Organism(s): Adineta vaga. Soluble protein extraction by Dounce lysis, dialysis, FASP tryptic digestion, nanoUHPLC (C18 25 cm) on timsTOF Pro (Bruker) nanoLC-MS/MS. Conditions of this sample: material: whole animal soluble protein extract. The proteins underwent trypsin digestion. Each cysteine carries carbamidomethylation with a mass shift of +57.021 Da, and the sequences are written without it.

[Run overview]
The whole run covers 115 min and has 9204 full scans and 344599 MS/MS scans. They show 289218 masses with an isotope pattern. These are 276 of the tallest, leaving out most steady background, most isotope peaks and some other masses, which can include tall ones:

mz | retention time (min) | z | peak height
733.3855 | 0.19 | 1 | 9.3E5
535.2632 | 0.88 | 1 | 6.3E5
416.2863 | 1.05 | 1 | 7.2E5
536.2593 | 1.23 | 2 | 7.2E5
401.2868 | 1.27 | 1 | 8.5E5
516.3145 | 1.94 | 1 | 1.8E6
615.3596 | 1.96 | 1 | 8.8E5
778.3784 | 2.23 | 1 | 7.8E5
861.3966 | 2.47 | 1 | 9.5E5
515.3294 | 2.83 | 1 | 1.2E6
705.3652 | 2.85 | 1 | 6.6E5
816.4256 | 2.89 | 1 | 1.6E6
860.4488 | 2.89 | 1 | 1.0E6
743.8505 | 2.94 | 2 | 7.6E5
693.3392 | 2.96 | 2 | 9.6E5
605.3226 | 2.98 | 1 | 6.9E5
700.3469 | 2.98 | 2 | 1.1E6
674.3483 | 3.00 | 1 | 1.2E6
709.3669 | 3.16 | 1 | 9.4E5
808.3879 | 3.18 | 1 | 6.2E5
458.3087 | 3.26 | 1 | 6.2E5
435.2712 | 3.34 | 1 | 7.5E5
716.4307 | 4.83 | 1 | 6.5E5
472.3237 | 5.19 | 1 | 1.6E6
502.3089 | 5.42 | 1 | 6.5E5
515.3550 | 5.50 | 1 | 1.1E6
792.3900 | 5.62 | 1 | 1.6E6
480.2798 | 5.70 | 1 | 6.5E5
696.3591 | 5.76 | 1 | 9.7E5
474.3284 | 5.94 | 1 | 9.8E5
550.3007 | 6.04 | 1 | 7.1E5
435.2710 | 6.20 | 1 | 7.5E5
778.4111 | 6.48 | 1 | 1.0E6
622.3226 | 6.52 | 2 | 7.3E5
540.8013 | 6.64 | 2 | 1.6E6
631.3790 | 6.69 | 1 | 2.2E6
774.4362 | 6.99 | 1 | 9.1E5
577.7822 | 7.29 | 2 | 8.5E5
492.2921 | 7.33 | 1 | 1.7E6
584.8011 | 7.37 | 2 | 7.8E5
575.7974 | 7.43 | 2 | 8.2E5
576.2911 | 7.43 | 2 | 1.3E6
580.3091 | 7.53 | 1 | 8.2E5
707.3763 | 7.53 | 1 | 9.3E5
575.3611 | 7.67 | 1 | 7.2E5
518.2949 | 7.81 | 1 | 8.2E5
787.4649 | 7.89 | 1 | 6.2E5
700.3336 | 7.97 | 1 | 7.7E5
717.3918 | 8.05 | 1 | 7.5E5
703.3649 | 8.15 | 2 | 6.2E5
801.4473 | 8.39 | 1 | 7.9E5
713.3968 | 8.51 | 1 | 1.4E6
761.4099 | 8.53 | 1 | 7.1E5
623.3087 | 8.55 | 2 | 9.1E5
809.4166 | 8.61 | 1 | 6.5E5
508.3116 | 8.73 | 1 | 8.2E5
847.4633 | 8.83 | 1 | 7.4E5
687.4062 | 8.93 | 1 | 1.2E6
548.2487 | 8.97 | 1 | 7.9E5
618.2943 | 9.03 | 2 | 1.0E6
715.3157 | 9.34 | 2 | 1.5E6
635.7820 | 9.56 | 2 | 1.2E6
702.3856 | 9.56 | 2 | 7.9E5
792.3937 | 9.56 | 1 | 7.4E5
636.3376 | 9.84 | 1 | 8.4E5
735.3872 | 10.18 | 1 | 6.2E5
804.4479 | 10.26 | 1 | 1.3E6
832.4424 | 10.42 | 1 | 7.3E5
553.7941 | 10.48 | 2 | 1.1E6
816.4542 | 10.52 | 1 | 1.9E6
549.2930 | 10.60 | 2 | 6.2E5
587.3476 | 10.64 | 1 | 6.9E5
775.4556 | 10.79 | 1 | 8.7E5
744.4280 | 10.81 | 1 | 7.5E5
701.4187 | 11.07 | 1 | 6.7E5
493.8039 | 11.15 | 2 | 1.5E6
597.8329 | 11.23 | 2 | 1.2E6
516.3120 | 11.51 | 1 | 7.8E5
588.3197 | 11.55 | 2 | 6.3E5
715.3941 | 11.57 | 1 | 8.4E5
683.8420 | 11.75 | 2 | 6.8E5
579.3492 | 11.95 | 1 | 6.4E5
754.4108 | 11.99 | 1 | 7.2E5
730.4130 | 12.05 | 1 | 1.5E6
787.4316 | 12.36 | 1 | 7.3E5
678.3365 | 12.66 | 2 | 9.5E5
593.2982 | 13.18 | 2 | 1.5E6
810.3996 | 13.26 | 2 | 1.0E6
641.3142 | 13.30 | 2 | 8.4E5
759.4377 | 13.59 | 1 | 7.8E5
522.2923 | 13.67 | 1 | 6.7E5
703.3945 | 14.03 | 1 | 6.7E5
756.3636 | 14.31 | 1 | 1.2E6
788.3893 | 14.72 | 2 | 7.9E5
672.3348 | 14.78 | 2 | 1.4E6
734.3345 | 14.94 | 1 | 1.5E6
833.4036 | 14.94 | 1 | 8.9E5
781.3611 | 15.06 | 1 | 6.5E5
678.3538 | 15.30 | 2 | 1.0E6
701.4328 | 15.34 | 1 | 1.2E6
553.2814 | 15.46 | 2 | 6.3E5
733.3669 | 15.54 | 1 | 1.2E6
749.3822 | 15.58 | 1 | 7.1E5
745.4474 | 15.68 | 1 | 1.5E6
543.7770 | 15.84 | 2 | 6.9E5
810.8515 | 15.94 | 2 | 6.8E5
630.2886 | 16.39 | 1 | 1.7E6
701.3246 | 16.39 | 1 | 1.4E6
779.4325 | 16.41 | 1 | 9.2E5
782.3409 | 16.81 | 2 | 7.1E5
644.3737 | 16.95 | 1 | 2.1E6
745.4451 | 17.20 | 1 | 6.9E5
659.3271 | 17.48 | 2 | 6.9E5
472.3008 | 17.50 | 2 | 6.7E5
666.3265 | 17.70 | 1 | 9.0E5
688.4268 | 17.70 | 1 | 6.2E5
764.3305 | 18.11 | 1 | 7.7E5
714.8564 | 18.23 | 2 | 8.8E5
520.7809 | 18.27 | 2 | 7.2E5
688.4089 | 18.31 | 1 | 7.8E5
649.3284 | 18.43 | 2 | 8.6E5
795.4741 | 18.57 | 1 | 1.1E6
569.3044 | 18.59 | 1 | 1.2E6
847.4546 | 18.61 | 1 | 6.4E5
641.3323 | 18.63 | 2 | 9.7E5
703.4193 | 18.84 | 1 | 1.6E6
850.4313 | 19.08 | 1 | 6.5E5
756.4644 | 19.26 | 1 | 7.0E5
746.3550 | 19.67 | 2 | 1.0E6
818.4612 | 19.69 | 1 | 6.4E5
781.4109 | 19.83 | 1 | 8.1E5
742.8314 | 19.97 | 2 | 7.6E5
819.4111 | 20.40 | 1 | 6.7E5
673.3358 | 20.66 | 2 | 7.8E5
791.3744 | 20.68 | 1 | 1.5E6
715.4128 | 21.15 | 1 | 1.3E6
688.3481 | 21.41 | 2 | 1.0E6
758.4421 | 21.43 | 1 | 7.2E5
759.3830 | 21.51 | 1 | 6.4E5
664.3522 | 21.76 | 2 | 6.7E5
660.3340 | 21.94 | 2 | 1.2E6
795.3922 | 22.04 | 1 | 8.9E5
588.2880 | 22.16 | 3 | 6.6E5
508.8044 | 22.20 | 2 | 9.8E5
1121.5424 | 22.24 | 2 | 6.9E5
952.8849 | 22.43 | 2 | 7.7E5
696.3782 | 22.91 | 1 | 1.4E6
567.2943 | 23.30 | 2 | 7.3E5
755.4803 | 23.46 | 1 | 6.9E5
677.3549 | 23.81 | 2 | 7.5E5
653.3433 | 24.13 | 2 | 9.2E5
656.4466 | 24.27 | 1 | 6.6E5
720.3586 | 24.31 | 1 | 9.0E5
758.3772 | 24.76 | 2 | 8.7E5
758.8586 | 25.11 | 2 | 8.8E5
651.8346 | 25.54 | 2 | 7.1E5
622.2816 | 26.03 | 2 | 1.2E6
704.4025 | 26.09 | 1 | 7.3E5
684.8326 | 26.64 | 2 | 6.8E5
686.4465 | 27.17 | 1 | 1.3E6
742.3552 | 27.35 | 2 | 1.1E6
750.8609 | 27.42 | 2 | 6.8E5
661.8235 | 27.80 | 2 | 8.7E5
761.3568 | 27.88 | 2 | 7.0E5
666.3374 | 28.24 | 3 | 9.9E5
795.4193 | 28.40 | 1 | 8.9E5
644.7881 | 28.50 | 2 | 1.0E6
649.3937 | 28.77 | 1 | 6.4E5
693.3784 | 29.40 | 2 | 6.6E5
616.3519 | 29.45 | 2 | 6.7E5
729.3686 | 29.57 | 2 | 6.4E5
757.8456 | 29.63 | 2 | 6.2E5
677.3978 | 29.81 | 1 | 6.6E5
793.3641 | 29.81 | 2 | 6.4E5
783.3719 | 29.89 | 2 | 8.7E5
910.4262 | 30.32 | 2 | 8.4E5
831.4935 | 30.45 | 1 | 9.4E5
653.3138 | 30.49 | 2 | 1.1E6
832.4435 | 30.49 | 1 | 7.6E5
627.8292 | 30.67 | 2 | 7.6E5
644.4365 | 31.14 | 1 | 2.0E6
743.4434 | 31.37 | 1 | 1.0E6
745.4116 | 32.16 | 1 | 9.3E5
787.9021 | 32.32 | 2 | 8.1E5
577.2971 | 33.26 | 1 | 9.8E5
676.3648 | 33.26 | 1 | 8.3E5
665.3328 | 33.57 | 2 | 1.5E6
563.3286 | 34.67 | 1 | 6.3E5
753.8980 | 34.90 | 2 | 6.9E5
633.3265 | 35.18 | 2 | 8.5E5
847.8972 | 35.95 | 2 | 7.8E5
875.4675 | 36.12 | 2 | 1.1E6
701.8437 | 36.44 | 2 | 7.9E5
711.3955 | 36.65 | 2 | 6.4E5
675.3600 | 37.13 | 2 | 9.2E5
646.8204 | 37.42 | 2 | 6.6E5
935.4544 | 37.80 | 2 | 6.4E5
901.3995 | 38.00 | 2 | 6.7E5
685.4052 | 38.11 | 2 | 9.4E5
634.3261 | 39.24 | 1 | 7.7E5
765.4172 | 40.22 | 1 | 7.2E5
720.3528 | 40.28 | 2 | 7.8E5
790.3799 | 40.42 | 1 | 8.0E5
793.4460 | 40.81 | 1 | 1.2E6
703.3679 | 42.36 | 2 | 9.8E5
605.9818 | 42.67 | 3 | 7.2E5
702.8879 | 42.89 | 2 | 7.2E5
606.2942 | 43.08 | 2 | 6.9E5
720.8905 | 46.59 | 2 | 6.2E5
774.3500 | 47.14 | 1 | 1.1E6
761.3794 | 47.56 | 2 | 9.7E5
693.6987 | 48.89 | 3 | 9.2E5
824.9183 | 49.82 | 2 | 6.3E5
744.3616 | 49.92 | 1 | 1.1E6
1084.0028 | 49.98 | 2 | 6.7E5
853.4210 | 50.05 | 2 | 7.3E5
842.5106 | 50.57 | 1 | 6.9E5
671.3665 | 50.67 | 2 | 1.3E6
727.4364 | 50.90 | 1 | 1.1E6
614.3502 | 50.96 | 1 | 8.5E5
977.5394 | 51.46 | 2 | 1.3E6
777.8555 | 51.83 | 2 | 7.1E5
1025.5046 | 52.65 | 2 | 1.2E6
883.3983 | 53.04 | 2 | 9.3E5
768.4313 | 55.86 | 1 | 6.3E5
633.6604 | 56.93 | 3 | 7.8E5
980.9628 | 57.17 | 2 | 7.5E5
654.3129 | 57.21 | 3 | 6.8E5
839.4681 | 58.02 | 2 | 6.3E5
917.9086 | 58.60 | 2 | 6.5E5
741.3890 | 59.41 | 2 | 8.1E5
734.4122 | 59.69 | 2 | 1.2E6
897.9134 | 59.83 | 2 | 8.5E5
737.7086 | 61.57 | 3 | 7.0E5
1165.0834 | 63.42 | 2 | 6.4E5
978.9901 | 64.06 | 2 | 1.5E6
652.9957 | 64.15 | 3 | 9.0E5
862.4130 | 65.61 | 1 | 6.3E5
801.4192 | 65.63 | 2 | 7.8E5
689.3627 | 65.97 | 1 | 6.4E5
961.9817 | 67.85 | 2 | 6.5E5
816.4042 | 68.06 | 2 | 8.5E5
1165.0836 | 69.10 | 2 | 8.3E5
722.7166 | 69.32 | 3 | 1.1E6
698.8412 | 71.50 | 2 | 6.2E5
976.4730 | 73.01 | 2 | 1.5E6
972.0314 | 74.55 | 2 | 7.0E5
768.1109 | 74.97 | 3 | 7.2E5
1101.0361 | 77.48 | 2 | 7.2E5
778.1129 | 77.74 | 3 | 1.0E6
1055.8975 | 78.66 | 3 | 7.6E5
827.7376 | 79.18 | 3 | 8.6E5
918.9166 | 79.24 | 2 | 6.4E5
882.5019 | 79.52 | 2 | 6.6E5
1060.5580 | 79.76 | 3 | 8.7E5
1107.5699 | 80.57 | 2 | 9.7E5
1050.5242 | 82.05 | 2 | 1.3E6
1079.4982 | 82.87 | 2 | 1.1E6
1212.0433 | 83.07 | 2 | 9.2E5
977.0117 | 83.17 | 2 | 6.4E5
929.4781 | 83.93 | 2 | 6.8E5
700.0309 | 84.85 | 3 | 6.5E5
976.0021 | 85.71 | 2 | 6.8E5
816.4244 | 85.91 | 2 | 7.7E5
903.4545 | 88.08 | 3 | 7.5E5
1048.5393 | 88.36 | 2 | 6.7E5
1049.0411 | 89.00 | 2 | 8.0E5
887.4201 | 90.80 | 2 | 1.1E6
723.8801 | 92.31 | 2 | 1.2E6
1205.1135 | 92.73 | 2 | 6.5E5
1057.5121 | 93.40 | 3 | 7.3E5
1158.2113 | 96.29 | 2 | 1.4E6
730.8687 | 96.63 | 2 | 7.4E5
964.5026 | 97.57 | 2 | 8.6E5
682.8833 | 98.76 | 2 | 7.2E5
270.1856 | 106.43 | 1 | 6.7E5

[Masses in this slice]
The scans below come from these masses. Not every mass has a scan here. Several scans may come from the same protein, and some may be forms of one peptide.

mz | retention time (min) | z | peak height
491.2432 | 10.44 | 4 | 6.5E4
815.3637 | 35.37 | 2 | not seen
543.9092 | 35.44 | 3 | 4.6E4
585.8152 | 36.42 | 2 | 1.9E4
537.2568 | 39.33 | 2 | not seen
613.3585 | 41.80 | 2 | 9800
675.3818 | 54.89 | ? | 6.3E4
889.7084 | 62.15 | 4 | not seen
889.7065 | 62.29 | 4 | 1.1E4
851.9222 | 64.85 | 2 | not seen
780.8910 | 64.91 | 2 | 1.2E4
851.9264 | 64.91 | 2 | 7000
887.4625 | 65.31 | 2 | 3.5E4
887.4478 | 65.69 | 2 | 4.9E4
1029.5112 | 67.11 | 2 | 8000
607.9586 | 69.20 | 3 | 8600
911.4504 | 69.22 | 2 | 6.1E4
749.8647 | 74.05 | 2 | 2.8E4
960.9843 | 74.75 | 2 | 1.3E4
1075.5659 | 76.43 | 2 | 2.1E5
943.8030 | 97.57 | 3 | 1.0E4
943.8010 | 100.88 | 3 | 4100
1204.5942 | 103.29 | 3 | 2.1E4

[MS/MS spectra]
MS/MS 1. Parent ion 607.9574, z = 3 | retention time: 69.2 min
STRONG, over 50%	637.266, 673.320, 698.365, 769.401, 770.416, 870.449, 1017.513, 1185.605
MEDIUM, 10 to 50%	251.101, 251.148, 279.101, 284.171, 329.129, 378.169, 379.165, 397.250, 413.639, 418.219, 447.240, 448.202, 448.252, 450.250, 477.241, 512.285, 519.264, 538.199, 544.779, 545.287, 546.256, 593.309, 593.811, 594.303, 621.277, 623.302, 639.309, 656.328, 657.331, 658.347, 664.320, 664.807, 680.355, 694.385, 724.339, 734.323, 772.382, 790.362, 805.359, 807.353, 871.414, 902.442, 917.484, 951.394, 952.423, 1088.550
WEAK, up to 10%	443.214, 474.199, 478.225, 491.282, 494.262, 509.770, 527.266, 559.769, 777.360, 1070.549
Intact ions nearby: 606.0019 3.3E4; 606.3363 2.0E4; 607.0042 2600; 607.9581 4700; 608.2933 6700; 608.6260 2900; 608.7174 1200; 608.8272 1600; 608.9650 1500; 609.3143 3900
Ions assigned: 284.17 y2 +HK, 397.25 y3 +L, 512.29 y4 +D, 698.37 y5 +W, 769.40 y6 +A, 870.45 y7 +T, 1017.51 y8 +F, 1088.55 y9 +A, 544.78 y9 2+, 1185.61 y10 +P, 593.31 y10 2+, 673.32 y11 2+ +C, 772.38 y13 2+ +VV, 279.10 b2 +YD, 378.17 b3 +V, 477.24 b4 +V, 637.27 b5 +C, 734.32 b6 +P, 805.36 b7 +A, 952.42 b8 +F, 680.36 y5-H2O, 1070.55 y9-H2O, 664.32 y11-H2O 2+, 664.81 y11-NH3 2+, 251.10 a2, 777.36 a7, 251.15 internal LH, 329.13 internal CPA, 474.20 internal DVVC, 593.81 y10 2+ 13C
Proposed peptides:
#1 YDVVCPAFTAWDLHK (99%)
Protein: Proline iminopeptidase (EDS130_LOCUS36820, A0A816DWI2, Adineta ricciae)

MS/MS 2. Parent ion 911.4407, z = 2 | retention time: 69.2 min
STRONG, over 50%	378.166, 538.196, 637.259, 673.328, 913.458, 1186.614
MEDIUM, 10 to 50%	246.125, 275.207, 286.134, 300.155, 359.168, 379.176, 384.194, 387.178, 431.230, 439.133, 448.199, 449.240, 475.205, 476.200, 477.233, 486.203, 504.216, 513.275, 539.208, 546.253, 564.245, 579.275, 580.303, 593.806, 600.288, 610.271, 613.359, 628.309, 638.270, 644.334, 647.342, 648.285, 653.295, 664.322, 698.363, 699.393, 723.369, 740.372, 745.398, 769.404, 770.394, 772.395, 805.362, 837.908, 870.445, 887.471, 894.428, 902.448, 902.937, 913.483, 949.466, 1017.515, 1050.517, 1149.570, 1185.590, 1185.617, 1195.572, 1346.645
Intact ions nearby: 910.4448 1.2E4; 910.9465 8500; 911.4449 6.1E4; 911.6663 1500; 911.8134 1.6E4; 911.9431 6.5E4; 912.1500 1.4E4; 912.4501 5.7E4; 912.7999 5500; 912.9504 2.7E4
The same neutral mass as scan 1, in a different charge state and at about the same time. The peaks in common include scan 1's b7, y5, y6, y7, y8, y10, y11 2+ and y13 2+.
Ions assigned: 698.36 y5, 769.40 y6 +A, 870.45 y7 +T, 1017.52 y8 +F, 1185.62 y10 +PA, 673.33 y11 2+ +C, 772.40 y13 2+ +VV, 378.17 b3 +YDV, 477.23 b4 +V, 637.26 b5 +C, 805.36 b7 +PA, 664.32 y11-H2O 2+, 449.24 a4, 902.94 precursor-NH3 2+, 476.20 internal CPAF
Proposed peptides:
#1 YDVVCPAFTAWDLHK (99%)
Protein: Proline iminopeptidase (EDS130_LOCUS36820, A0A816DWI2, Adineta ricciae)

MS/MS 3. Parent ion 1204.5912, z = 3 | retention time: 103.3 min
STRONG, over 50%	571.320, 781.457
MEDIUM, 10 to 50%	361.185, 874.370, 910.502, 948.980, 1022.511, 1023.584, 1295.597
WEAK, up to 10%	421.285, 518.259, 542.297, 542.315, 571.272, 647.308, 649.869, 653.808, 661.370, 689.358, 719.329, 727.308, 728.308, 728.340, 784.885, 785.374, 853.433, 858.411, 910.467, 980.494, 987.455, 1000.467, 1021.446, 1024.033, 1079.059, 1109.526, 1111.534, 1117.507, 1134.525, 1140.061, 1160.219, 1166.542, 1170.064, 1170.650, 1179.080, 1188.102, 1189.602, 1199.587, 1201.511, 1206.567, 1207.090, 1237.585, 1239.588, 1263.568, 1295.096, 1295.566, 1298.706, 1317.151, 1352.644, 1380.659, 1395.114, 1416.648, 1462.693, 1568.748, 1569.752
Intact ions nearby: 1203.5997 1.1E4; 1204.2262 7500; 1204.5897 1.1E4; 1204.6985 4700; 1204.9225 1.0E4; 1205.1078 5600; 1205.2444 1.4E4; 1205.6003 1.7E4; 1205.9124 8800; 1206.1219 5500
Ions assigned: 361.19 y3 +GER, 571.32 y5 +PI, 781.46 y7 +PI, 910.50 y8 +E, 948.98 y16 2+, 1022.51 y17 2+ +F, 1079.06 y18 2+ +I, 1188.10 y20 2+ +SM, 1380.66 y24 2+, 542.30 b4, 689.36 b5 +F, 980.49 b7 +YQ, 1109.53 b8 +E, 1166.54 b9 +G, 1237.59 b10 +A, 1568.75 b13 +SMI, 1569.75 b26 2+, 1179.08 y20-H2O 2+, 661.37 a5, 518.26 internal DK[Formyl]FV
Proposed peptides:
#1 ELLWFYQEGASMIFPDAWDK[Formyl]FVEPIPIGER (80%)
#2 something unlisted (20%)
Protein: Proline iminopeptidase (EDS130_LOCUS36820, A0A816DWI2, Adineta ricciae), if the peptide is right

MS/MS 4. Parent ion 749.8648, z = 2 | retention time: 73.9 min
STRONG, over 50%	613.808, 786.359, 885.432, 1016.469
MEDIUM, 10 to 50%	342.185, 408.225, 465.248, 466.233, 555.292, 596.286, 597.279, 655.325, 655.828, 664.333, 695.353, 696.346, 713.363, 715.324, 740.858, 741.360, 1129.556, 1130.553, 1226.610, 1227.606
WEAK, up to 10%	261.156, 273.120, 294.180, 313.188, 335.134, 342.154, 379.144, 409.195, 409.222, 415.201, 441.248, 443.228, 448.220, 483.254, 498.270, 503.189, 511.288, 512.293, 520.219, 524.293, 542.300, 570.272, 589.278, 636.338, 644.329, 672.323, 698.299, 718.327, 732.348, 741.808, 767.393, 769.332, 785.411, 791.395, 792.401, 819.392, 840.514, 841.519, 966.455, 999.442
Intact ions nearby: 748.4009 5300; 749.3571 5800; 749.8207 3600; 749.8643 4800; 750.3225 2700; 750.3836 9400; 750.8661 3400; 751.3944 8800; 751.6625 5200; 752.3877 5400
Ions assigned: 261.16 y2 +NK, 408.23 y3 +F, 555.29 y4 +F, 715.32 y5 +C, 786.36 y6 +A, 885.43 y7 +V, 1016.47 y8 +M, 1129.56 y9 +L, 1226.61 y10 +P, 613.81 y10 2+, 664.33 y11 2+ +T, 273.12 b3 +GNT, 483.25 b5 +PL, 713.36 b7 +MV, 698.30 y5-NH3, 769.33 y6-NH3, 999.44 y8-NH3, 655.33 y11-H2O 2+, 465.25 b5-H2O, 466.23 b5-NH3, 596.29 b6-H2O, 597.28 b6-NH3, 695.35 b7-H2O, 696.35 b7-NH3, 740.86 precursor-H2O 2+, 741.36 precursor-NH3 2+, 342.19 internal PLM, 379.14 internal ACF, 512.29 internal PLMVA, 672.32 internal PLMVAC, 655.83 y11-H2O 2+ 13C, 1130.55 y9 13C, 1227.61 y10 13C
Proposed peptides:
#1 GNTPLMVACFFNK (99%)
Protein: Ankyrin repeat protein (XAT740_LOCUS28648, A0A815DEH9, Adineta ricciae)

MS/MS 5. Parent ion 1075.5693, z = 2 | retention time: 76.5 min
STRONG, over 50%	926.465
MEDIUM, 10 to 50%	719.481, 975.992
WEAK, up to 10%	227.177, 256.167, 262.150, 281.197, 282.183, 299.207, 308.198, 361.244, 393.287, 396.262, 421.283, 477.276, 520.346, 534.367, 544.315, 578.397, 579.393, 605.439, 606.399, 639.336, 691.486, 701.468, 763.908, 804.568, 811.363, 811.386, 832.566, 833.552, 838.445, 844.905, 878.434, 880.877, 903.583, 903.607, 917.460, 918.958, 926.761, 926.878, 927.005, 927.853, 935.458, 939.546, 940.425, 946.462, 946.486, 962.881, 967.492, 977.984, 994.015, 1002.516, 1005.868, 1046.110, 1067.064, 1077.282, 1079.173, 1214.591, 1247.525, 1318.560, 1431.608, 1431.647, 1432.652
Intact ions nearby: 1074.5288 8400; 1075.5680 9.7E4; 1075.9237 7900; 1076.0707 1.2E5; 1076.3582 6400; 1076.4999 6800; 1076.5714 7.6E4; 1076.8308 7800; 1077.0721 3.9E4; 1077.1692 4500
Ions assigned: 299.21 b3 +AKV, 396.26 b4 +P, 606.40 b6 +PL, 719.48 b7 +I, 832.57 b8 +I, 903.61 b9 +A, 281.20 b3-H2O, 282.18 b3-NH3, 701.47 b7-H2O, 691.49 a7, 804.57 a8
Proposed peptides:
#1 AKVPPLIIACFEGDYDVIK isolated at M+2 (65%)
#2 something unlisted (35%)
Protein: Ankyrin repeat protein (XAT740_LOCUS28648, A0A815DEH9, Adineta ricciae), if the peptide is right

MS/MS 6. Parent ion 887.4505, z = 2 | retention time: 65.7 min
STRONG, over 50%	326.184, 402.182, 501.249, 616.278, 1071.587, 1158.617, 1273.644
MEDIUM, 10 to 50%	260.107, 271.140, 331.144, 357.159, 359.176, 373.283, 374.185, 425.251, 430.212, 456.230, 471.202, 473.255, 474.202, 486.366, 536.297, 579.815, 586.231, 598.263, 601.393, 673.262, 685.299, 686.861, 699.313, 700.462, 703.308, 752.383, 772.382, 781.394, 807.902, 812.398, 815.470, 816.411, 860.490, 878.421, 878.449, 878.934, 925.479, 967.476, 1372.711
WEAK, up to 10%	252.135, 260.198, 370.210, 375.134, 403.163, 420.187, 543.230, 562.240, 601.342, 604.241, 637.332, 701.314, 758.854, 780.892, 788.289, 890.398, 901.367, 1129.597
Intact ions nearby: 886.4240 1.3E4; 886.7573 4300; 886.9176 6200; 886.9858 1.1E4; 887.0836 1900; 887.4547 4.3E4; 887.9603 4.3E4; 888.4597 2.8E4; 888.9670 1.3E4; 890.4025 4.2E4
Ions assigned: 260.20 y2 +IK, 373.28 y3 +L, 486.37 y4 +I, 601.39 y5 +D, 700.46 y6 +V, 860.49 y7 +C, 1071.59 y9 +PN, 536.30 y9 2+, 1158.62 y10 +S, 579.82 y10 2+, 1273.64 y11 +D, 637.33 y11 2+, 1372.71 y12 +V, 686.86 y12 2+, 752.38 y13 2+ +M, 780.89 y14 2+ +G, 816.41 y15 2+ +A, 271.14 b4, 402.18 b5 +M, 501.25 b6 +V, 616.28 b7 +D, 703.31 b8 +S, 772.38 y14-NH3 2+, 807.90 y15-NH3 2+, 598.26 b7-H2O, 685.30 b8-H2O, 374.19 a5, 473.26 a6, 878.45 precursor-H2O 2+, 878.93 precursor-NH3 2+, 260.11 internal CV, 331.14 internal AAGM, 359.18 internal AGMV, 375.13 internal CVD, 403.16 internal GMVD, 471.20 internal PNCV, 586.23 internal PNCVD, 699.31 internal PNCVDI, 781.39 y14 2+ 13C
Proposed peptides:
#1 AAAGMVDSPNCVDILIK (99%)
Protein: Ankyrin repeat protein (XAT740_LOCUS28648, A0A815DEH9, Adineta ricciae)

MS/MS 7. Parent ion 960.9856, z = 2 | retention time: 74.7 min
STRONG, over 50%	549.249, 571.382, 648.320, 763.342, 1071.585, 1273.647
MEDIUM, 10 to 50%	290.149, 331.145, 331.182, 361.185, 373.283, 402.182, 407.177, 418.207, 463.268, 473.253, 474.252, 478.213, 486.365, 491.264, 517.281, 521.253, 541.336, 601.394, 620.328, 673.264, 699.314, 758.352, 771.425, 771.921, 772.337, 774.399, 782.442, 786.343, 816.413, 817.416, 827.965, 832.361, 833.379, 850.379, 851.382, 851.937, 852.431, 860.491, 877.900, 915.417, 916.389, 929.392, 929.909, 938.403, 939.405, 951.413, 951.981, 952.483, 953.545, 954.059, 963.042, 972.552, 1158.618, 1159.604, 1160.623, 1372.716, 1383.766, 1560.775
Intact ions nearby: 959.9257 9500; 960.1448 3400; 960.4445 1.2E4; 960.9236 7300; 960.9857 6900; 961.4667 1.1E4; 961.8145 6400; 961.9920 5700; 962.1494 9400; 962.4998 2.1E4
Compared with scan 6, the neutral mass is about 147.07 Da heavier. The peaks in common include that scan's y4, y5, y7, y9, y10, y11, y12 and y15 2+. Moved by the same mass: that scan's b4 to 418.21 (b5 here), b5 to 549.25 (b6 here), b6 to 648.32 (b7 here), b7 to 763.34 (b8 here), b8 to 850.38 (b9 here).
Ions assigned: 373.28 y3 +LIK, 486.37 y4 +I, 601.39 y5 +D, 860.49 y7 +CV, 1071.59 y9 +PN, 1158.62 y10 +S, 1273.65 y11 +D, 1372.72 y12 +V, 1560.78 y14 +GM, 816.41 y15 2+ +A, 851.94 y16 2+ +A, 290.15 b3 +FAA, 361.19 b4 +A, 418.21 b5 +G, 549.25 b6 +M, 648.32 b7 +V, 763.34 b8 +D, 850.38 b9 +S, 832.36 b9-H2O, 521.25 a6, 951.98 precursor-H2O 2+, 952.48 precursor-NH3 2+, 331.15 internal AAGM, 699.31 internal PNCVDI
Proposed peptides:
#1 FAAAGMVDSPNCVDILIK (99%)
Protein: Ankyrin repeat protein (XAT740_LOCUS28648, A0A815DEH9, Adineta ricciae)

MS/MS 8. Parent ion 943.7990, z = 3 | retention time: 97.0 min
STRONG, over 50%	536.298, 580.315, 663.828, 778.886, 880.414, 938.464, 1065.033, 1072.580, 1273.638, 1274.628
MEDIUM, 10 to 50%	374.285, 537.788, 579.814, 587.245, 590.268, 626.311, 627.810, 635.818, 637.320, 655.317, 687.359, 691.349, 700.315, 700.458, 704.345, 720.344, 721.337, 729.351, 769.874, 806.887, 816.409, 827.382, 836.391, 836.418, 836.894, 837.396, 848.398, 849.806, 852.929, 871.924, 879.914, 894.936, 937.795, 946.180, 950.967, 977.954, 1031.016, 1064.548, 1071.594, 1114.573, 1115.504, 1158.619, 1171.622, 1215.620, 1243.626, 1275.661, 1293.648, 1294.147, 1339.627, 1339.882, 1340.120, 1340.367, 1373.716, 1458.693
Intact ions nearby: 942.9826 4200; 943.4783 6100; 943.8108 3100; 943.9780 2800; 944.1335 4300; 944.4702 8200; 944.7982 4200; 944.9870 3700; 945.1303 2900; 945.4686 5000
Against scan 7, this peptide measures about 908.42 Da heavier. Shared peaks include that scan's y9, y10, y11 and y15 2+.
Ions assigned: 700.46 y6, 1071.59 y9 +PNC, 536.30 y9 2+, 1158.62 y10 +S, 579.81 y10 2+, 1273.64 y11 +D, 637.32 y11 2+, 816.41 y15 2+, 1293.65 y25 2+, 663.83 b14 2+, 729.35 b15 2+ +M, 778.89 b16 2+ +V, 836.39 b17 2+ +D, 879.91 b18 2+ +S, 626.31 b13-H2O 2+, 655.32 b14-NH3 2+, 720.34 b15-H2O 2+, 769.87 b16-H2O 2+, 827.38 b17-H2O 2+, 937.80 precursor-H2O 3+, 580.32 y10 2+ 13C, 836.89 b17 2+ 13C, 837.40 b17 2+ 13C2, 1294.15 y25 2+ 13C
Proposed peptides:
#1 NETGGTVLHFAAAGMVDSPNCVDILIK (90%)
Protein: Ankyrin repeat protein (XAT740_LOCUS28648, A0A815DEH9, Adineta ricciae)

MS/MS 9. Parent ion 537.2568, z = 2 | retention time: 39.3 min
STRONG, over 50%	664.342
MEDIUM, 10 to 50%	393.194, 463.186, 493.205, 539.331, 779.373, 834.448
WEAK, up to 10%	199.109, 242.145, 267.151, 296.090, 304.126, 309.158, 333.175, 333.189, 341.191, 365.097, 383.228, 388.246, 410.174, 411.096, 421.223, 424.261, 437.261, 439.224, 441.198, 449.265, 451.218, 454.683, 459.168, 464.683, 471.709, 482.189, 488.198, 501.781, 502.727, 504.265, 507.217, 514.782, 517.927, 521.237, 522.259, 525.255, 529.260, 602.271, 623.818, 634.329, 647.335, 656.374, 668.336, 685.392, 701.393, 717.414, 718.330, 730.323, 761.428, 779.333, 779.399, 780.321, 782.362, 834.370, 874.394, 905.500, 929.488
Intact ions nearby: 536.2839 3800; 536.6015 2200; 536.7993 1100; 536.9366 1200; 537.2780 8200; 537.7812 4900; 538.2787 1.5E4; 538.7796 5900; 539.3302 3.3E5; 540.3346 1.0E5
Ions assigned: 439.22 y3 +TYR, 664.34 y5 +PQ, 779.37 y6 +D, 410.17 b3 +FFD, 507.22 b4 +P, 421.22 y3-H2O, 718.33 b6-H2O, 267.15 a2
Proposed peptides:
#1 FFDPQTYR (85%)
#2 something unlisted (15%)
Protein: Proline iminopeptidase (EDS130_LOCUS36820, A0A816DWI2, Adineta ricciae)

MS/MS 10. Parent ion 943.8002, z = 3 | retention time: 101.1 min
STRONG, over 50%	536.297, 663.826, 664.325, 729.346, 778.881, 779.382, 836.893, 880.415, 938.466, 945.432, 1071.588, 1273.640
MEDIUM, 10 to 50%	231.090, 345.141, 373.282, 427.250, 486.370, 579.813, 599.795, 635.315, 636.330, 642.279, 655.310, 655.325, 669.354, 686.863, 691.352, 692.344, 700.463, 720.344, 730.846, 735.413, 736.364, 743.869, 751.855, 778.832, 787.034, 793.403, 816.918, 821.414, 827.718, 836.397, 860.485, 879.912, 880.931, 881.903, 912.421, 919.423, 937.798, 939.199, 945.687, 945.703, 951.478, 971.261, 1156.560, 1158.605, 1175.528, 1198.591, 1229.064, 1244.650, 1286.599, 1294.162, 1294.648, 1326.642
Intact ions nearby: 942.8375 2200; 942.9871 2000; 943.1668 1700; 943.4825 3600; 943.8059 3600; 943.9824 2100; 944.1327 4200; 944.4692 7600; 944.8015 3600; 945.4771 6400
The same precursor as scan 8, but 4 min later. The peaks in common include scan 8's b17 2+, b18 2+, y6, y9, y9 2+, y10, y10 2+ and y11.
Ions assigned: 373.28 y3 +LIK, 486.37 y4 +I, 700.46 y6 +VD, 860.49 y7 +C, 1071.59 y9 +PN, 536.30 y9 2+, 1158.61 y10 +S, 579.81 y10 2+, 1273.64 y11 +D, 686.86 y12 2+ +V, 345.14 b3 +NET, 1198.59 b12, 599.80 b12 2+, 635.32 b13 2+ +A, 1326.64 b14 +G, 663.83 b14 2+, 729.35 b15 2+ +M, 778.88 b16 2+ +V, 836.40 b17 2+ +D, 879.91 b18 2+ +S, 1229.06 b24 2+, 743.87 y13-NH3 2+, 642.28 b7-NH3, 655.31 b14-NH3 2+, 720.34 b15-H2O 2+, 919.42 b19-H2O 2+, 937.80 precursor-H2O 3+, 664.33 b14 2+ 13C, 779.38 b16 2+ 13C, 880.42 b18 2+ 13C
Proposed peptides:
#1 NETGGTVLHFAAAGMVDSPNCVDILIK (90%)
Protein: Ankyrin repeat protein (XAT740_LOCUS28648, A0A815DEH9, Adineta ricciae)

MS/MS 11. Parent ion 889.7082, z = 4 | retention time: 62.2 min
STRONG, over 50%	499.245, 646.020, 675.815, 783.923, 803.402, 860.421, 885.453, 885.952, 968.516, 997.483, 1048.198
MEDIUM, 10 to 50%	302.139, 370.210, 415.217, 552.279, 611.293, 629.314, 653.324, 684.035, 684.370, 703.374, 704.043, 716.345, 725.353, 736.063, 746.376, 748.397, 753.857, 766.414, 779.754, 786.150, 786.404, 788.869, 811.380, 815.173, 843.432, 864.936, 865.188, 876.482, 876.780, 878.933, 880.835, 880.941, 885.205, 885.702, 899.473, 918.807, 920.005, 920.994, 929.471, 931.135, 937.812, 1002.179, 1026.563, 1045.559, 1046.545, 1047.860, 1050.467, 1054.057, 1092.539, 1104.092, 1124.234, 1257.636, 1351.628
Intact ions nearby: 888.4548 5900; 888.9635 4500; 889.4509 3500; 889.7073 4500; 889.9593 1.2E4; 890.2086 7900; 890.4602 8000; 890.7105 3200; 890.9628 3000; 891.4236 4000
Ions assigned: no assignments
Proposed peptides: no confident match

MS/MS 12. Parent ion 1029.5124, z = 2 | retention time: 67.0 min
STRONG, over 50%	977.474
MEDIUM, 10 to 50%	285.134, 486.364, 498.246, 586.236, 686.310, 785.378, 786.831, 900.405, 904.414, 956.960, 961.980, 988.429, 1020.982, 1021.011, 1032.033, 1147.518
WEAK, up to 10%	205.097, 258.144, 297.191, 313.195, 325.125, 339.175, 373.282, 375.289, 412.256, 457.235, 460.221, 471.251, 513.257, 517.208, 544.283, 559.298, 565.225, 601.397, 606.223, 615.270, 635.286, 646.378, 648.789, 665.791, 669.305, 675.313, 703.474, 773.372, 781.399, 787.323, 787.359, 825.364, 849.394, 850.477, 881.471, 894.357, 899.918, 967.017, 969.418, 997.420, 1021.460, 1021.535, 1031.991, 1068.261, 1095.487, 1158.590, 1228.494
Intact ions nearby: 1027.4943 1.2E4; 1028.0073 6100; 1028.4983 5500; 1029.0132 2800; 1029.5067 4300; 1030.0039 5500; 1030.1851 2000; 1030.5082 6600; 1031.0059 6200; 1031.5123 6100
Against scan 7, the neutral mass is about 137.05 Da heavier. Shared peaks include that scan's y3, y4 and y5. Moved by the same mass: scan 7's b4 to 498.25 (b5 here), b6 to 686.31 (b7 here), b7 to 785.38 (b8 here), b8 to 900.41 (b9 here).
Ions assigned: 373.28 y3 +LIK, 486.36 y4 +I, 601.40 y5 +D, 285.13 b2 +HF, 498.25 b5 +AAA, 686.31 b7 +GM, 785.38 b8 +V, 900.41 b9 +D, 786.83 b15 2+, 899.92 b17 2+ +IL, 969.42 b10-H2O, 1021.01 precursor-NH3 2+
Proposed peptides:
#1 HFAAAGMVDSPNCVDILIK (99%)
Protein: Ankyrin repeat protein (XAT740_LOCUS28648, A0A815DEH9, Adineta ricciae)

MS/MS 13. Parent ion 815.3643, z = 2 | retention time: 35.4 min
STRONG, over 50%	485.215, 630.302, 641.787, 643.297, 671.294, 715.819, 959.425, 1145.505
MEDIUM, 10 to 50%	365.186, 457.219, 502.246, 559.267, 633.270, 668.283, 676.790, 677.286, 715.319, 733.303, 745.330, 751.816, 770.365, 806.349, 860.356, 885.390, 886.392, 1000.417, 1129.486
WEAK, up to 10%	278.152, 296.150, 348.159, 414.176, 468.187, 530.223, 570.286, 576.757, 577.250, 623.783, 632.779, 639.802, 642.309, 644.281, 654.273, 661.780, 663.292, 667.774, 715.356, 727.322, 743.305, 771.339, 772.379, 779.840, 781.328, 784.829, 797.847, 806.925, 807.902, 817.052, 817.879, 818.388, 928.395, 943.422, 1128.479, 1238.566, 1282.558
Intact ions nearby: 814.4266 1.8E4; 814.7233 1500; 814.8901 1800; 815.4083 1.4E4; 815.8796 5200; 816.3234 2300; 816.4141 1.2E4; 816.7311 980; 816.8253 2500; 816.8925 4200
Ions assigned: 278.15 y2 +MK, 365.19 y3 +S, 502.25 y4 +H, 559.27 y5 +G, 630.30 y6 +A, 745.33 y7 +D, 860.36 y8 +D, 959.43 y9 +V, 1145.51 y10 +W, 1282.56 y11 +H, 641.79 y11 2+, 715.32 y12 2+ +F, 779.84 y13 2+ +E, 348.16 b3 +AEF, 485.22 b4 +H, 671.29 b5 +W, 770.37 b6 +V, 885.39 b7 +D, 1000.42 b8 +D, 1128.48 b10 +AG, 633.27 b11 2+ +H, 676.79 b12 2+ +S, 727.32 y7-H2O, 632.78 y11-H2O 2+, 667.77 b12-H2O 2+, 733.30 b13-H2O 2+, 457.22 a4, 643.30 a5, 806.35 precursor-H2O 2+, 414.18 internal EFH, 570.29 internal FHWV, 715.82 y12 2+ 13C
Proposed peptides:
#1 AEFHWVDDAGHSMK (99%)
Protein: Proline iminopeptidase (EDS130_LOCUS36820, A0A816DWI2, Adineta ricciae)

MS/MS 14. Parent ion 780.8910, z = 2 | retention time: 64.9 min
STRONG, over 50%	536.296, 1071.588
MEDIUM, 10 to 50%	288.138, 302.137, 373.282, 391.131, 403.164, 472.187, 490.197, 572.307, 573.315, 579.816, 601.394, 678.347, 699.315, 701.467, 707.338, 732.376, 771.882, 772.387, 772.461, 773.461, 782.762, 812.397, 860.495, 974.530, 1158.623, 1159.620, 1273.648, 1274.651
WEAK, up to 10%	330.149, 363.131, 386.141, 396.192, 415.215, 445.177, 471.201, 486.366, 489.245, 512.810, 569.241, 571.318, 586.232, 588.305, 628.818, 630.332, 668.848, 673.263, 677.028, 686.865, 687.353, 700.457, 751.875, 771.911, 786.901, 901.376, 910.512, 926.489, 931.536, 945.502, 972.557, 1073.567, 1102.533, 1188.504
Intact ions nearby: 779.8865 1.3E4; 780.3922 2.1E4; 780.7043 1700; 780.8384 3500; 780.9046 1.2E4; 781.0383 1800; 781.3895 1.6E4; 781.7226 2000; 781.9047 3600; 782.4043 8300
Compared with scan 6, this peptide measures about 213.12 Da lighter. Shared peaks include scan 6's y6, y7, y9, y9 2+, y10, y10 2+, y11 and y12 2+. Shifted by that mass: scan 6's b6 to 288.14 (b3 here), b7 to 403.16 (b4 here), b8 to 490.20 (b5 here).
Ions assigned: 373.28 y3 +LIK, 486.37 y4 +I, 601.39 y5 +D, 700.46 y6 +V, 860.50 y7 +C, 974.53 y8 +N, 1071.59 y9 +P, 536.30 y9 2+, 1158.62 y10 +S, 579.82 y10 2+, 1273.65 y11 +D, 686.87 y12 2+ +V, 288.14 b3 +GMV, 403.16 b4 +D, 490.20 b5 +S, 1188.50 b11, 628.82 y11-NH3 2+, 678.35 y12-NH3 2+, 472.19 b5-H2O, 569.24 b6-H2O, 771.88 precursor-H2O 2+, 772.39 precursor-NH3 2+, 302.14 internal VDS, 471.20 internal PNCV, 586.23 internal PNCVD, 699.32 internal PNCVDI, 1159.62 y10 13C, 1274.65 y11 13C
Proposed peptides:
#1 GMVDSPNCVDILIK (99%)
Protein: Ankyrin repeat protein (XAT740_LOCUS28648, A0A815DEH9, Adineta ricciae)

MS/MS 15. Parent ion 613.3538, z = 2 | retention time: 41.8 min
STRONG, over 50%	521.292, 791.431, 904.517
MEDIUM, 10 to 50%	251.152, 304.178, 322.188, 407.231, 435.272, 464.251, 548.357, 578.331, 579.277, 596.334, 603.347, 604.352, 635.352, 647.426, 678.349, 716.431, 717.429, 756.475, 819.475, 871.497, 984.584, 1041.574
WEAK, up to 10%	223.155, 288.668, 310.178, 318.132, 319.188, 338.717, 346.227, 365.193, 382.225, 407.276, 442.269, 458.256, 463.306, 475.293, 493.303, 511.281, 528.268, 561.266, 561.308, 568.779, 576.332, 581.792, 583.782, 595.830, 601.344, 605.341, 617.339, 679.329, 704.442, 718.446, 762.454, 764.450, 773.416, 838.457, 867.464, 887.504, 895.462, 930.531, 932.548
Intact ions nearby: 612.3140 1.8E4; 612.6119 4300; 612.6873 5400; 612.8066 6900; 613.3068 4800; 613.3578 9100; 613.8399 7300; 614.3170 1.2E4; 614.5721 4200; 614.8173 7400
Ions assigned: 310.18 y2 +YK, 407.23 y3 +P, 464.25 y4 +G, 579.28 y5 +D, 678.35 y6 +V, 791.43 y7 +L, 904.52 y8 +I, 1041.57 y9 +H, 521.29 y9 2+, 322.19 b3 +AIH, 435.27 b4 +I, 548.36 b5 +L, 647.43 b6 +V, 762.45 b7 +D, 819.48 b8 +G, 561.27 y5-H2O, 773.42 y7-H2O, 304.18 b3-H2O, 407.28 a4, 604.35 precursor-H2O 2+, 223.16 internal IH-CO, 251.15 internal IH, 463.31 internal HILV
Proposed peptides:
#1 AIHILVDGPYK (99%)
Protein: Ankyrin repeat protein (XAT740_LOCUS28648, A0A815DEH9, Adineta ricciae)

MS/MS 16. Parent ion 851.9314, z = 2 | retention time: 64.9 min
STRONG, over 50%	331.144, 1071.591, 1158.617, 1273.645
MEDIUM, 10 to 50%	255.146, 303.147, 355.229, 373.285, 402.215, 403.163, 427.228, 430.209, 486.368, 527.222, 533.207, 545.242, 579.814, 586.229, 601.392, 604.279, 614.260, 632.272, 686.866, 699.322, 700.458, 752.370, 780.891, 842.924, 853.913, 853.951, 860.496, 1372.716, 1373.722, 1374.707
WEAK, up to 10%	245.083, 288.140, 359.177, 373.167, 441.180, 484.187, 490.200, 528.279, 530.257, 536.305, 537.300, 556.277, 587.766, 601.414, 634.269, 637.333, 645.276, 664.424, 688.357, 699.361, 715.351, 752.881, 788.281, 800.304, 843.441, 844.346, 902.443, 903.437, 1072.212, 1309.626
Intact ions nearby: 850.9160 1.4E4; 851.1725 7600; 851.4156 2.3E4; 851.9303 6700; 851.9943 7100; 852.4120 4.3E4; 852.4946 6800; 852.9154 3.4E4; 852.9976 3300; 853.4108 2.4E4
Compared with scan 6, the neutral mass is about 71.04 Da lighter. The peaks in common include that scan's y10, y10 2+, y11, y11 2+, y12, y12 2+, y13 2+ and y14 2+. Shifted by that mass: that scan's b5 to 331.14 (b4 here), b6 to 430.21 (b5 here), b7 to 545.24 (b6 here), b8 to 632.27 (b7 here).
Ions assigned: 373.29 y3 +LIK, 486.37 y4 +I, 601.39 y5 +D, 700.46 y6 +V, 860.50 y7 +C, 1071.59 y9 +PN, 536.31 y9 2+, 1158.62 y10 +S, 579.81 y10 2+, 1273.65 y11 +D, 637.33 y11 2+, 1372.72 y12 +V, 686.87 y12 2+, 752.37 y13 2+ +M, 780.89 y14 2+ +G, 331.14 b4, 430.21 b5 +V, 545.24 b6 +D, 632.27 b7 +S, 527.22 b6-H2O, 614.26 b7-H2O, 303.15 a4, 402.22 a5, 604.28 a7, 842.92 precursor-H2O 2+, 288.14 internal GMV, 359.18 internal AGMV, 403.16 internal GMVD, 586.23 internal PNCVD, 1373.72 y12 13C
Proposed peptides:
#1 AAGMVDSPNCVDILIK (99%)
Protein: Ankyrin repeat protein (XAT740_LOCUS28648, A0A815DEH9, Adineta ricciae)

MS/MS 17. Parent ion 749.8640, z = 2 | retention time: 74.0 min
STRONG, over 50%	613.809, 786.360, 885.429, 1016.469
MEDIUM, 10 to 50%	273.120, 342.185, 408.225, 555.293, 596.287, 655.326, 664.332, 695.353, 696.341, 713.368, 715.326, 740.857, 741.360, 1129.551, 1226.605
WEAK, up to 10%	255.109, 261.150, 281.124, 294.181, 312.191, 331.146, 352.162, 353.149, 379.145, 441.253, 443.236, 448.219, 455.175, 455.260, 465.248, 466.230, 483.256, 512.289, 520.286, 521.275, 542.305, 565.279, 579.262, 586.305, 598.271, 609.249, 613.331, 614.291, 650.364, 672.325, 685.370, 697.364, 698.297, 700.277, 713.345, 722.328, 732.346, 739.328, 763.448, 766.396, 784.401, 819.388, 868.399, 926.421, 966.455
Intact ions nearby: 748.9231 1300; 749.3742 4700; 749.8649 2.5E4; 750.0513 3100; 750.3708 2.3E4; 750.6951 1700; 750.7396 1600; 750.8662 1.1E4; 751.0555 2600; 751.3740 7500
Same precursor as scan 4 and at about the same time. Recurring here: that scan's y5, y6, y7, y8, y9, y10, y10 2+ and y11 2+.
Ions assigned: 408.23 y3 +FNK, 555.29 y4 +F, 715.33 y5 +C, 786.36 y6 +A, 885.43 y7 +V, 1016.47 y8 +M, 1129.55 y9 +L, 565.28 y9 2+, 1226.61 y10 +P, 613.81 y10 2+, 664.33 y11 2+ +T, 273.12 b3 +GNT, 483.26 b5 +PL, 614.29 b6 +M, 713.37 b7 +V, 784.40 b8 +A, 698.30 y5-NH3, 868.40 y7-NH3, 655.33 y11-H2O 2+, 255.11 b3-H2O, 352.16 b4-H2O, 353.15 b4-NH3, 465.25 b5-H2O, 466.23 b5-NH3, 596.29 b6-H2O, 695.35 b7-H2O, 696.34 b7-NH3, 766.40 b8-H2O, 926.42 b9-H2O, 455.26 a5, 586.31 a6, 685.37 a7, 740.86 precursor-H2O 2+, 294.18 internal TPL-H2O, 312.19 internal TPL, 331.15 internal VAC, 342.19 internal PLM, 379.15 internal ACF, 441.25 internal PLMV, 443.24 internal TPLM, 455.18 internal CFF, 512.29 internal PLMVA, 672.33 internal PLMVAC, 741.36 precursor-H2O 2+ 13C
Proposed peptides:
#1 GNTPLMVACFFNK (99%)
Protein: Ankyrin repeat protein (XAT740_LOCUS28648, A0A815DEH9, Adineta ricciae)

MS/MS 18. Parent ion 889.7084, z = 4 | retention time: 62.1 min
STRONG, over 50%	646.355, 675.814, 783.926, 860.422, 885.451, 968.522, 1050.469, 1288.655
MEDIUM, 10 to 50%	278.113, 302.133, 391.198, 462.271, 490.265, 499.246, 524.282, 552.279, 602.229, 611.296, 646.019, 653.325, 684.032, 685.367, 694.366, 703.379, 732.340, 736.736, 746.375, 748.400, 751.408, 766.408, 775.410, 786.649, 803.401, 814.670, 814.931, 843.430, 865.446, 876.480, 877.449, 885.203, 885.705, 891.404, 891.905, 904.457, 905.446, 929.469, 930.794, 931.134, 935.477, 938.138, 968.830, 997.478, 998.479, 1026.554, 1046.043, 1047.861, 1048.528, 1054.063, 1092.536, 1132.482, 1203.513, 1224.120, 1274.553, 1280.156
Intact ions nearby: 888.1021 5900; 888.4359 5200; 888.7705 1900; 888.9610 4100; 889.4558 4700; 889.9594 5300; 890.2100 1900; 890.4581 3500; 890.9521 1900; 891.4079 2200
Ions assigned: no assignments
Proposed peptides: unknown

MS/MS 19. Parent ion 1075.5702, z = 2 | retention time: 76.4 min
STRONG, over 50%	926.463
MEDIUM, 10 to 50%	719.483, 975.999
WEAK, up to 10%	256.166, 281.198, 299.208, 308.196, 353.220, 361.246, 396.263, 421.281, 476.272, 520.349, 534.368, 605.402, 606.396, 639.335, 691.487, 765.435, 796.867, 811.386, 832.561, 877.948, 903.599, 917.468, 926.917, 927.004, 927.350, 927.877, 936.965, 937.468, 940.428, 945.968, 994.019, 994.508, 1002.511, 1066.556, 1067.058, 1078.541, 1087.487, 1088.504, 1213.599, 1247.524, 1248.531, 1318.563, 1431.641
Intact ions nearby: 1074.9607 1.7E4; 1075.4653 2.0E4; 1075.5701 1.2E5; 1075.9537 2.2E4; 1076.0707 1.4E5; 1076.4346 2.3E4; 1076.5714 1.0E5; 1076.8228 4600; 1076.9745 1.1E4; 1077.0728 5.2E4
Ions assigned: 299.21 b3 +AKV, 396.26 b4 +P, 606.40 b6 +PL, 719.48 b7 +I, 832.56 b8 +I, 903.60 b9 +A, 281.20 b3-H2O, 691.49 a7
Proposed peptides:
#1 AKVPPLIIACFEGDYDVIK isolated at M+2 (70%)
#2 something unlisted (30%)
Protein: Ankyrin repeat protein (XAT740_LOCUS28648, A0A815DEH9, Adineta ricciae), if the peptide is right

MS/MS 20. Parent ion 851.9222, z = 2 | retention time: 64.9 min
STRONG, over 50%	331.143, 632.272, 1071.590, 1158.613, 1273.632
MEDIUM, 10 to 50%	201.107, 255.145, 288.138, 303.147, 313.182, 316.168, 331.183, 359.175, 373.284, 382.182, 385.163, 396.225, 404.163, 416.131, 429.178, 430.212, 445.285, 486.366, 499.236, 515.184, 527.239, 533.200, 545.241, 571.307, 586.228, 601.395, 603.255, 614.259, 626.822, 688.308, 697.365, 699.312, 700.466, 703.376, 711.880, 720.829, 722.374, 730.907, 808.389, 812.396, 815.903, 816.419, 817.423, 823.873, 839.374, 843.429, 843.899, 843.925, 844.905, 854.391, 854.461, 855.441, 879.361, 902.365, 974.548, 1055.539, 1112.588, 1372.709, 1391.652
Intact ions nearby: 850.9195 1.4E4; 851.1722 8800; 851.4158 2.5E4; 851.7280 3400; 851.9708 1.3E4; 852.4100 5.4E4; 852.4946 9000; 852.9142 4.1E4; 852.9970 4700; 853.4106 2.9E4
Same precursor as scan 16 and at about the same time. Recurring here: that scan's y3, y4, y5, y6, y9, y10, y11 and y12.
Ions assigned: 373.28 y3 +LIK, 486.37 y4 +I, 601.40 y5 +D, 700.47 y6 +V, 974.55 y8 +NC, 1071.59 y9 +P, 1158.61 y10 +S, 1273.63 y11 +D, 1372.71 y12 +V, 816.42 y15 2+ +AGM, 331.14 b4, 430.21 b5 +V, 545.24 b6 +D, 632.27 b7 +S, 571.31 y10-NH3 2+, 614.26 b7-H2O, 303.15 a4, 843.43 precursor-NH3 2+, 288.14 internal GMV, 359.18 internal AGMV, 586.23 internal PNCVD, 699.31 internal PNCVDI, 843.93 precursor-NH3 2+ 13C
Proposed peptides:
#1 AAGMVDSPNCVDILIK (90%)
Protein: Ankyrin repeat protein (XAT740_LOCUS28648, A0A815DEH9, Adineta ricciae)

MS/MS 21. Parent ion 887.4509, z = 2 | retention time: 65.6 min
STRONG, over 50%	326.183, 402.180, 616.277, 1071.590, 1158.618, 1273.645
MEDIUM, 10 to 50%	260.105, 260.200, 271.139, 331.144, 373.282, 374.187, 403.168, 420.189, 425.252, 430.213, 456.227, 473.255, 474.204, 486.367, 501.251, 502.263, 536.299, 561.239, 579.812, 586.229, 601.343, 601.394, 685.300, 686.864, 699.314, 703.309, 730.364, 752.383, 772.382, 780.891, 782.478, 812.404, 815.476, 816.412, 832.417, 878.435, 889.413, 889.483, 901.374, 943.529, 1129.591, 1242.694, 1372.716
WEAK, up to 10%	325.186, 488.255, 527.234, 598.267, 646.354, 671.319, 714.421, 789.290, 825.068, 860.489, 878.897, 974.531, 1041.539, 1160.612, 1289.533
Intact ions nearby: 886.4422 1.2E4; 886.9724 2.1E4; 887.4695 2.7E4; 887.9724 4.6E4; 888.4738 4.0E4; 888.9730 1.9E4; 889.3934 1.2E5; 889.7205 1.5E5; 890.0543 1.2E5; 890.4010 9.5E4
Same precursor as scan 6 and at about the same time. Recurring here: scan 6's y10, y10 2+, y11, y12, y12 2+, y13 2+, y14 2+ and y15 2+.
Ions assigned: 260.20 y2 +IK, 373.28 y3 +L, 486.37 y4 +I, 601.39 y5 +D, 860.49 y7 +CV, 974.53 y8 +N, 1071.59 y9 +P, 536.30 y9 2+, 1158.62 y10 +S, 579.81 y10 2+, 1273.65 y11 +D, 1372.72 y12 +V, 686.86 y12 2+, 752.38 y13 2+ +M, 780.89 y14 2+ +G, 816.41 y15 2+ +A, 271.14 b4, 402.18 b5 +M, 501.25 b6 +V, 616.28 b7 +D, 703.31 b8 +S, 772.38 y14-NH3 2+, 598.27 b7-H2O, 685.30 b8-H2O, 374.19 a5, 473.26 a6, 878.44 precursor-H2O 2+, 260.11 internal CV, 331.14 internal AAGM, 403.17 internal GMVD, 586.23 internal PNCVD, 699.31 internal PNCVDI
Proposed peptides:
#1 AAAGMVDSPNCVDILIK (99%)
Protein: Ankyrin repeat protein (XAT740_LOCUS28648, A0A815DEH9, Adineta ricciae)

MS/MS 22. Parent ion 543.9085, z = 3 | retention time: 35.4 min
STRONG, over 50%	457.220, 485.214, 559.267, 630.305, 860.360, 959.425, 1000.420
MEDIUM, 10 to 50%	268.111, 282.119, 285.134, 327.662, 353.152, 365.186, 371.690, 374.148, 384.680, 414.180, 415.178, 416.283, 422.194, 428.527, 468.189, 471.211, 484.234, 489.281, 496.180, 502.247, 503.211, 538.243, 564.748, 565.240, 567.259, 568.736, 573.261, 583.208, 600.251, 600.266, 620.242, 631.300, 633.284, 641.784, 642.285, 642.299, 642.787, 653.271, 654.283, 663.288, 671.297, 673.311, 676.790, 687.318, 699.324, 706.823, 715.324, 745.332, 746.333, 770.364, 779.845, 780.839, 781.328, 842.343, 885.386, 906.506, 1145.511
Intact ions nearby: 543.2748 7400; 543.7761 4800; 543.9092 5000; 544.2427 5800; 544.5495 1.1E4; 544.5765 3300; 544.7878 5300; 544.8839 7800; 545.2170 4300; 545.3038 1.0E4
Same neutral mass as scan 13, in a different charge state and at about the same time. Shared peaks include that scan's y6, y7, y8, y9, y10, y11 2+, y12 2+ and y13 2+.
Ions assigned: 365.19 y3 +SMK, 502.25 y4 +H, 559.27 y5 +G, 630.31 y6 +A, 745.33 y7 +D, 860.36 y8 +D, 959.43 y9 +V, 1145.51 y10 +W, 573.26 y10 2+, 641.78 y11 2+ +H, 715.32 y12 2+ +F, 779.85 y13 2+ +E, 485.21 b4, 671.30 b5 +W, 770.36 b6 +V, 885.39 b7 +D, 1000.42 b8 +D, 564.75 b10 2+ +AG, 676.79 b12 2+ +HS, 484.23 y4-H2O, 842.34 y8-H2O, 471.21 y9-H2O 2+, 457.22 a4, 538.24 precursor-NH3 3+, 282.12 internal GHS, 285.13 internal FH, 414.18 internal EFH, 642.29 y11 2+ 13C, 642.79 y11 2+ 13C2
Proposed peptides:
#1 AEFHWVDDAGHSMK (99%)
Protein: Proline iminopeptidase (EDS130_LOCUS36820, A0A816DWI2, Adineta ricciae)

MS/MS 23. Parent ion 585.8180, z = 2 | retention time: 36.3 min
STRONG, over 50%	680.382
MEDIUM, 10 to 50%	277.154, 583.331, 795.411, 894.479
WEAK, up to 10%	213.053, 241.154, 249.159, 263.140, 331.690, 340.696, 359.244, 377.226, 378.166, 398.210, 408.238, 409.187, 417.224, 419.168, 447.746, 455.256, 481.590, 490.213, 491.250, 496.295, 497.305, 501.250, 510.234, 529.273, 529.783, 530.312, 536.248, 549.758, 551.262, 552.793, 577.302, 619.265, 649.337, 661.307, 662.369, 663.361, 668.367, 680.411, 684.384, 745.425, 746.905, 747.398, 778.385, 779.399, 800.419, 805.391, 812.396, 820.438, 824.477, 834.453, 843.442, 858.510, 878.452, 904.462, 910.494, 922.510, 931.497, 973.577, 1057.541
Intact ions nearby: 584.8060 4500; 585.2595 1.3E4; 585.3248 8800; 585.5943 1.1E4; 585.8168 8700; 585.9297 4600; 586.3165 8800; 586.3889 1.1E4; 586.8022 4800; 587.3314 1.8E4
Ions assigned: 359.24 y3 +VAR[Methyl], 496.30 y4 +H, 583.33 y5 +S, 680.38 y6 +P, 340.70 y6 2+, 795.41 y7 +D, 398.21 y7 2+, 894.48 y8 +V, 447.75 y8 2+, 1057.54 y9 +Y, 529.27 y9 2+, 277.15 b2 +LY, 491.25 b4 +VD, 812.40 b7 +PSH, 662.37 y6-H2O, 663.36 y6-NH3, 331.69 y6-H2O 2+, 778.39 y7-NH3, 249.16 a2, 577.30 precursor-NH3 2+, 263.14 internal YV, 378.17 internal YVD
Proposed peptides:
#1 LYVDPSHVAR[Methyl] (85%)
#2 something unlisted (15%)
Protein: Proline iminopeptidase (EDS130_LOCUS36820, A0A816DWI2, Adineta ricciae)

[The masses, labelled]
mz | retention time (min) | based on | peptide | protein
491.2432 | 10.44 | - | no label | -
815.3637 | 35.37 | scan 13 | AEFHWVDDAGHSMK | Proline iminopeptidase (A0A816DWI2)
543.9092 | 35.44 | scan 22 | AEFHWVDDAGHSMK | Proline iminopeptidase (A0A816DWI2)
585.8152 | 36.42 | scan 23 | LYVDPSHVAR[Methyl] | Proline iminopeptidase (A0A816DWI2)
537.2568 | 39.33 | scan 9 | FFDPQTYR | Proline iminopeptidase (A0A816DWI2)
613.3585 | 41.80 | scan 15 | AIHILVDGPYK | Ankyrin repeat protein (A0A815DEH9)
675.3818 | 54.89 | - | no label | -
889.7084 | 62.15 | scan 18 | no label | -
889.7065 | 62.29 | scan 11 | no label | -
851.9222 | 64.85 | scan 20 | AAGMVDSPNCVDILIK | Ankyrin repeat protein (A0A815DEH9)
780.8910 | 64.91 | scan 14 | GMVDSPNCVDILIK | Ankyrin repeat protein (A0A815DEH9)
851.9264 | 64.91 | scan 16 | AAGMVDSPNCVDILIK | Ankyrin repeat protein (A0A815DEH9)
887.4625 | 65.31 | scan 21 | AAAGMVDSPNCVDILIK | Ankyrin repeat protein (A0A815DEH9)
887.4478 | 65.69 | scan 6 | AAAGMVDSPNCVDILIK | Ankyrin repeat protein (A0A815DEH9)
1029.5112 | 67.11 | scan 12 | HFAAAGMVDSPNCVDILIK | Ankyrin repeat protein (A0A815DEH9)
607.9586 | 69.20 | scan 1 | YDVVCPAFTAWDLHK | Proline iminopeptidase (A0A816DWI2)
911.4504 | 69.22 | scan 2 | YDVVCPAFTAWDLHK | Proline iminopeptidase (A0A816DWI2)
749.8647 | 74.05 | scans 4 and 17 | GNTPLMVACFFNK | Ankyrin repeat protein (A0A815DEH9)
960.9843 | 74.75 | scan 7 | FAAAGMVDSPNCVDILIK | Ankyrin repeat protein (A0A815DEH9)
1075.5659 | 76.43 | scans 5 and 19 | AKVPPLIIACFEGDYDVIK isolated at M+2 (uncertain) | Ankyrin repeat protein (A0A815DEH9), if the peptide is right
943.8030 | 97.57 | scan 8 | NETGGTVLHFAAAGMVDSPNCVDILIK | Ankyrin repeat protein (A0A815DEH9)
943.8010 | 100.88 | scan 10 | NETGGTVLHFAAAGMVDSPNCVDILIK | Ankyrin repeat protein (A0A815DEH9)
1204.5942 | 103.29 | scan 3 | ELLWFYQEGASMIFPDAWDK[Formyl]FVEPIPIGER (uncertain) | Proline iminopeptidase (A0A816DWI2), if the peptide is right

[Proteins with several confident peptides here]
- Scans 1, 2, 9, 13, 22 and 23: 4 peptides of Proline iminopeptidase (EDS130_LOCUS36820, A0A816DWI2, Adineta ricciae). These scans cover residues 68-75, 220-229, 279-293 and 298-311 of its 329 residues. Scan 3 may belong here too.
- Scans 4, 6, 7, 8, 10, 12, 14, 15, 16, 17, 20 and 21: 8 peptides of Ankyrin repeat protein (XAT740_LOCUS28648, A0A815DEH9, Adineta ricciae). These scans cover residues 98-108, 201-227 and 239-251 of its 291 residues. Scans 5 and 19 may belong here too.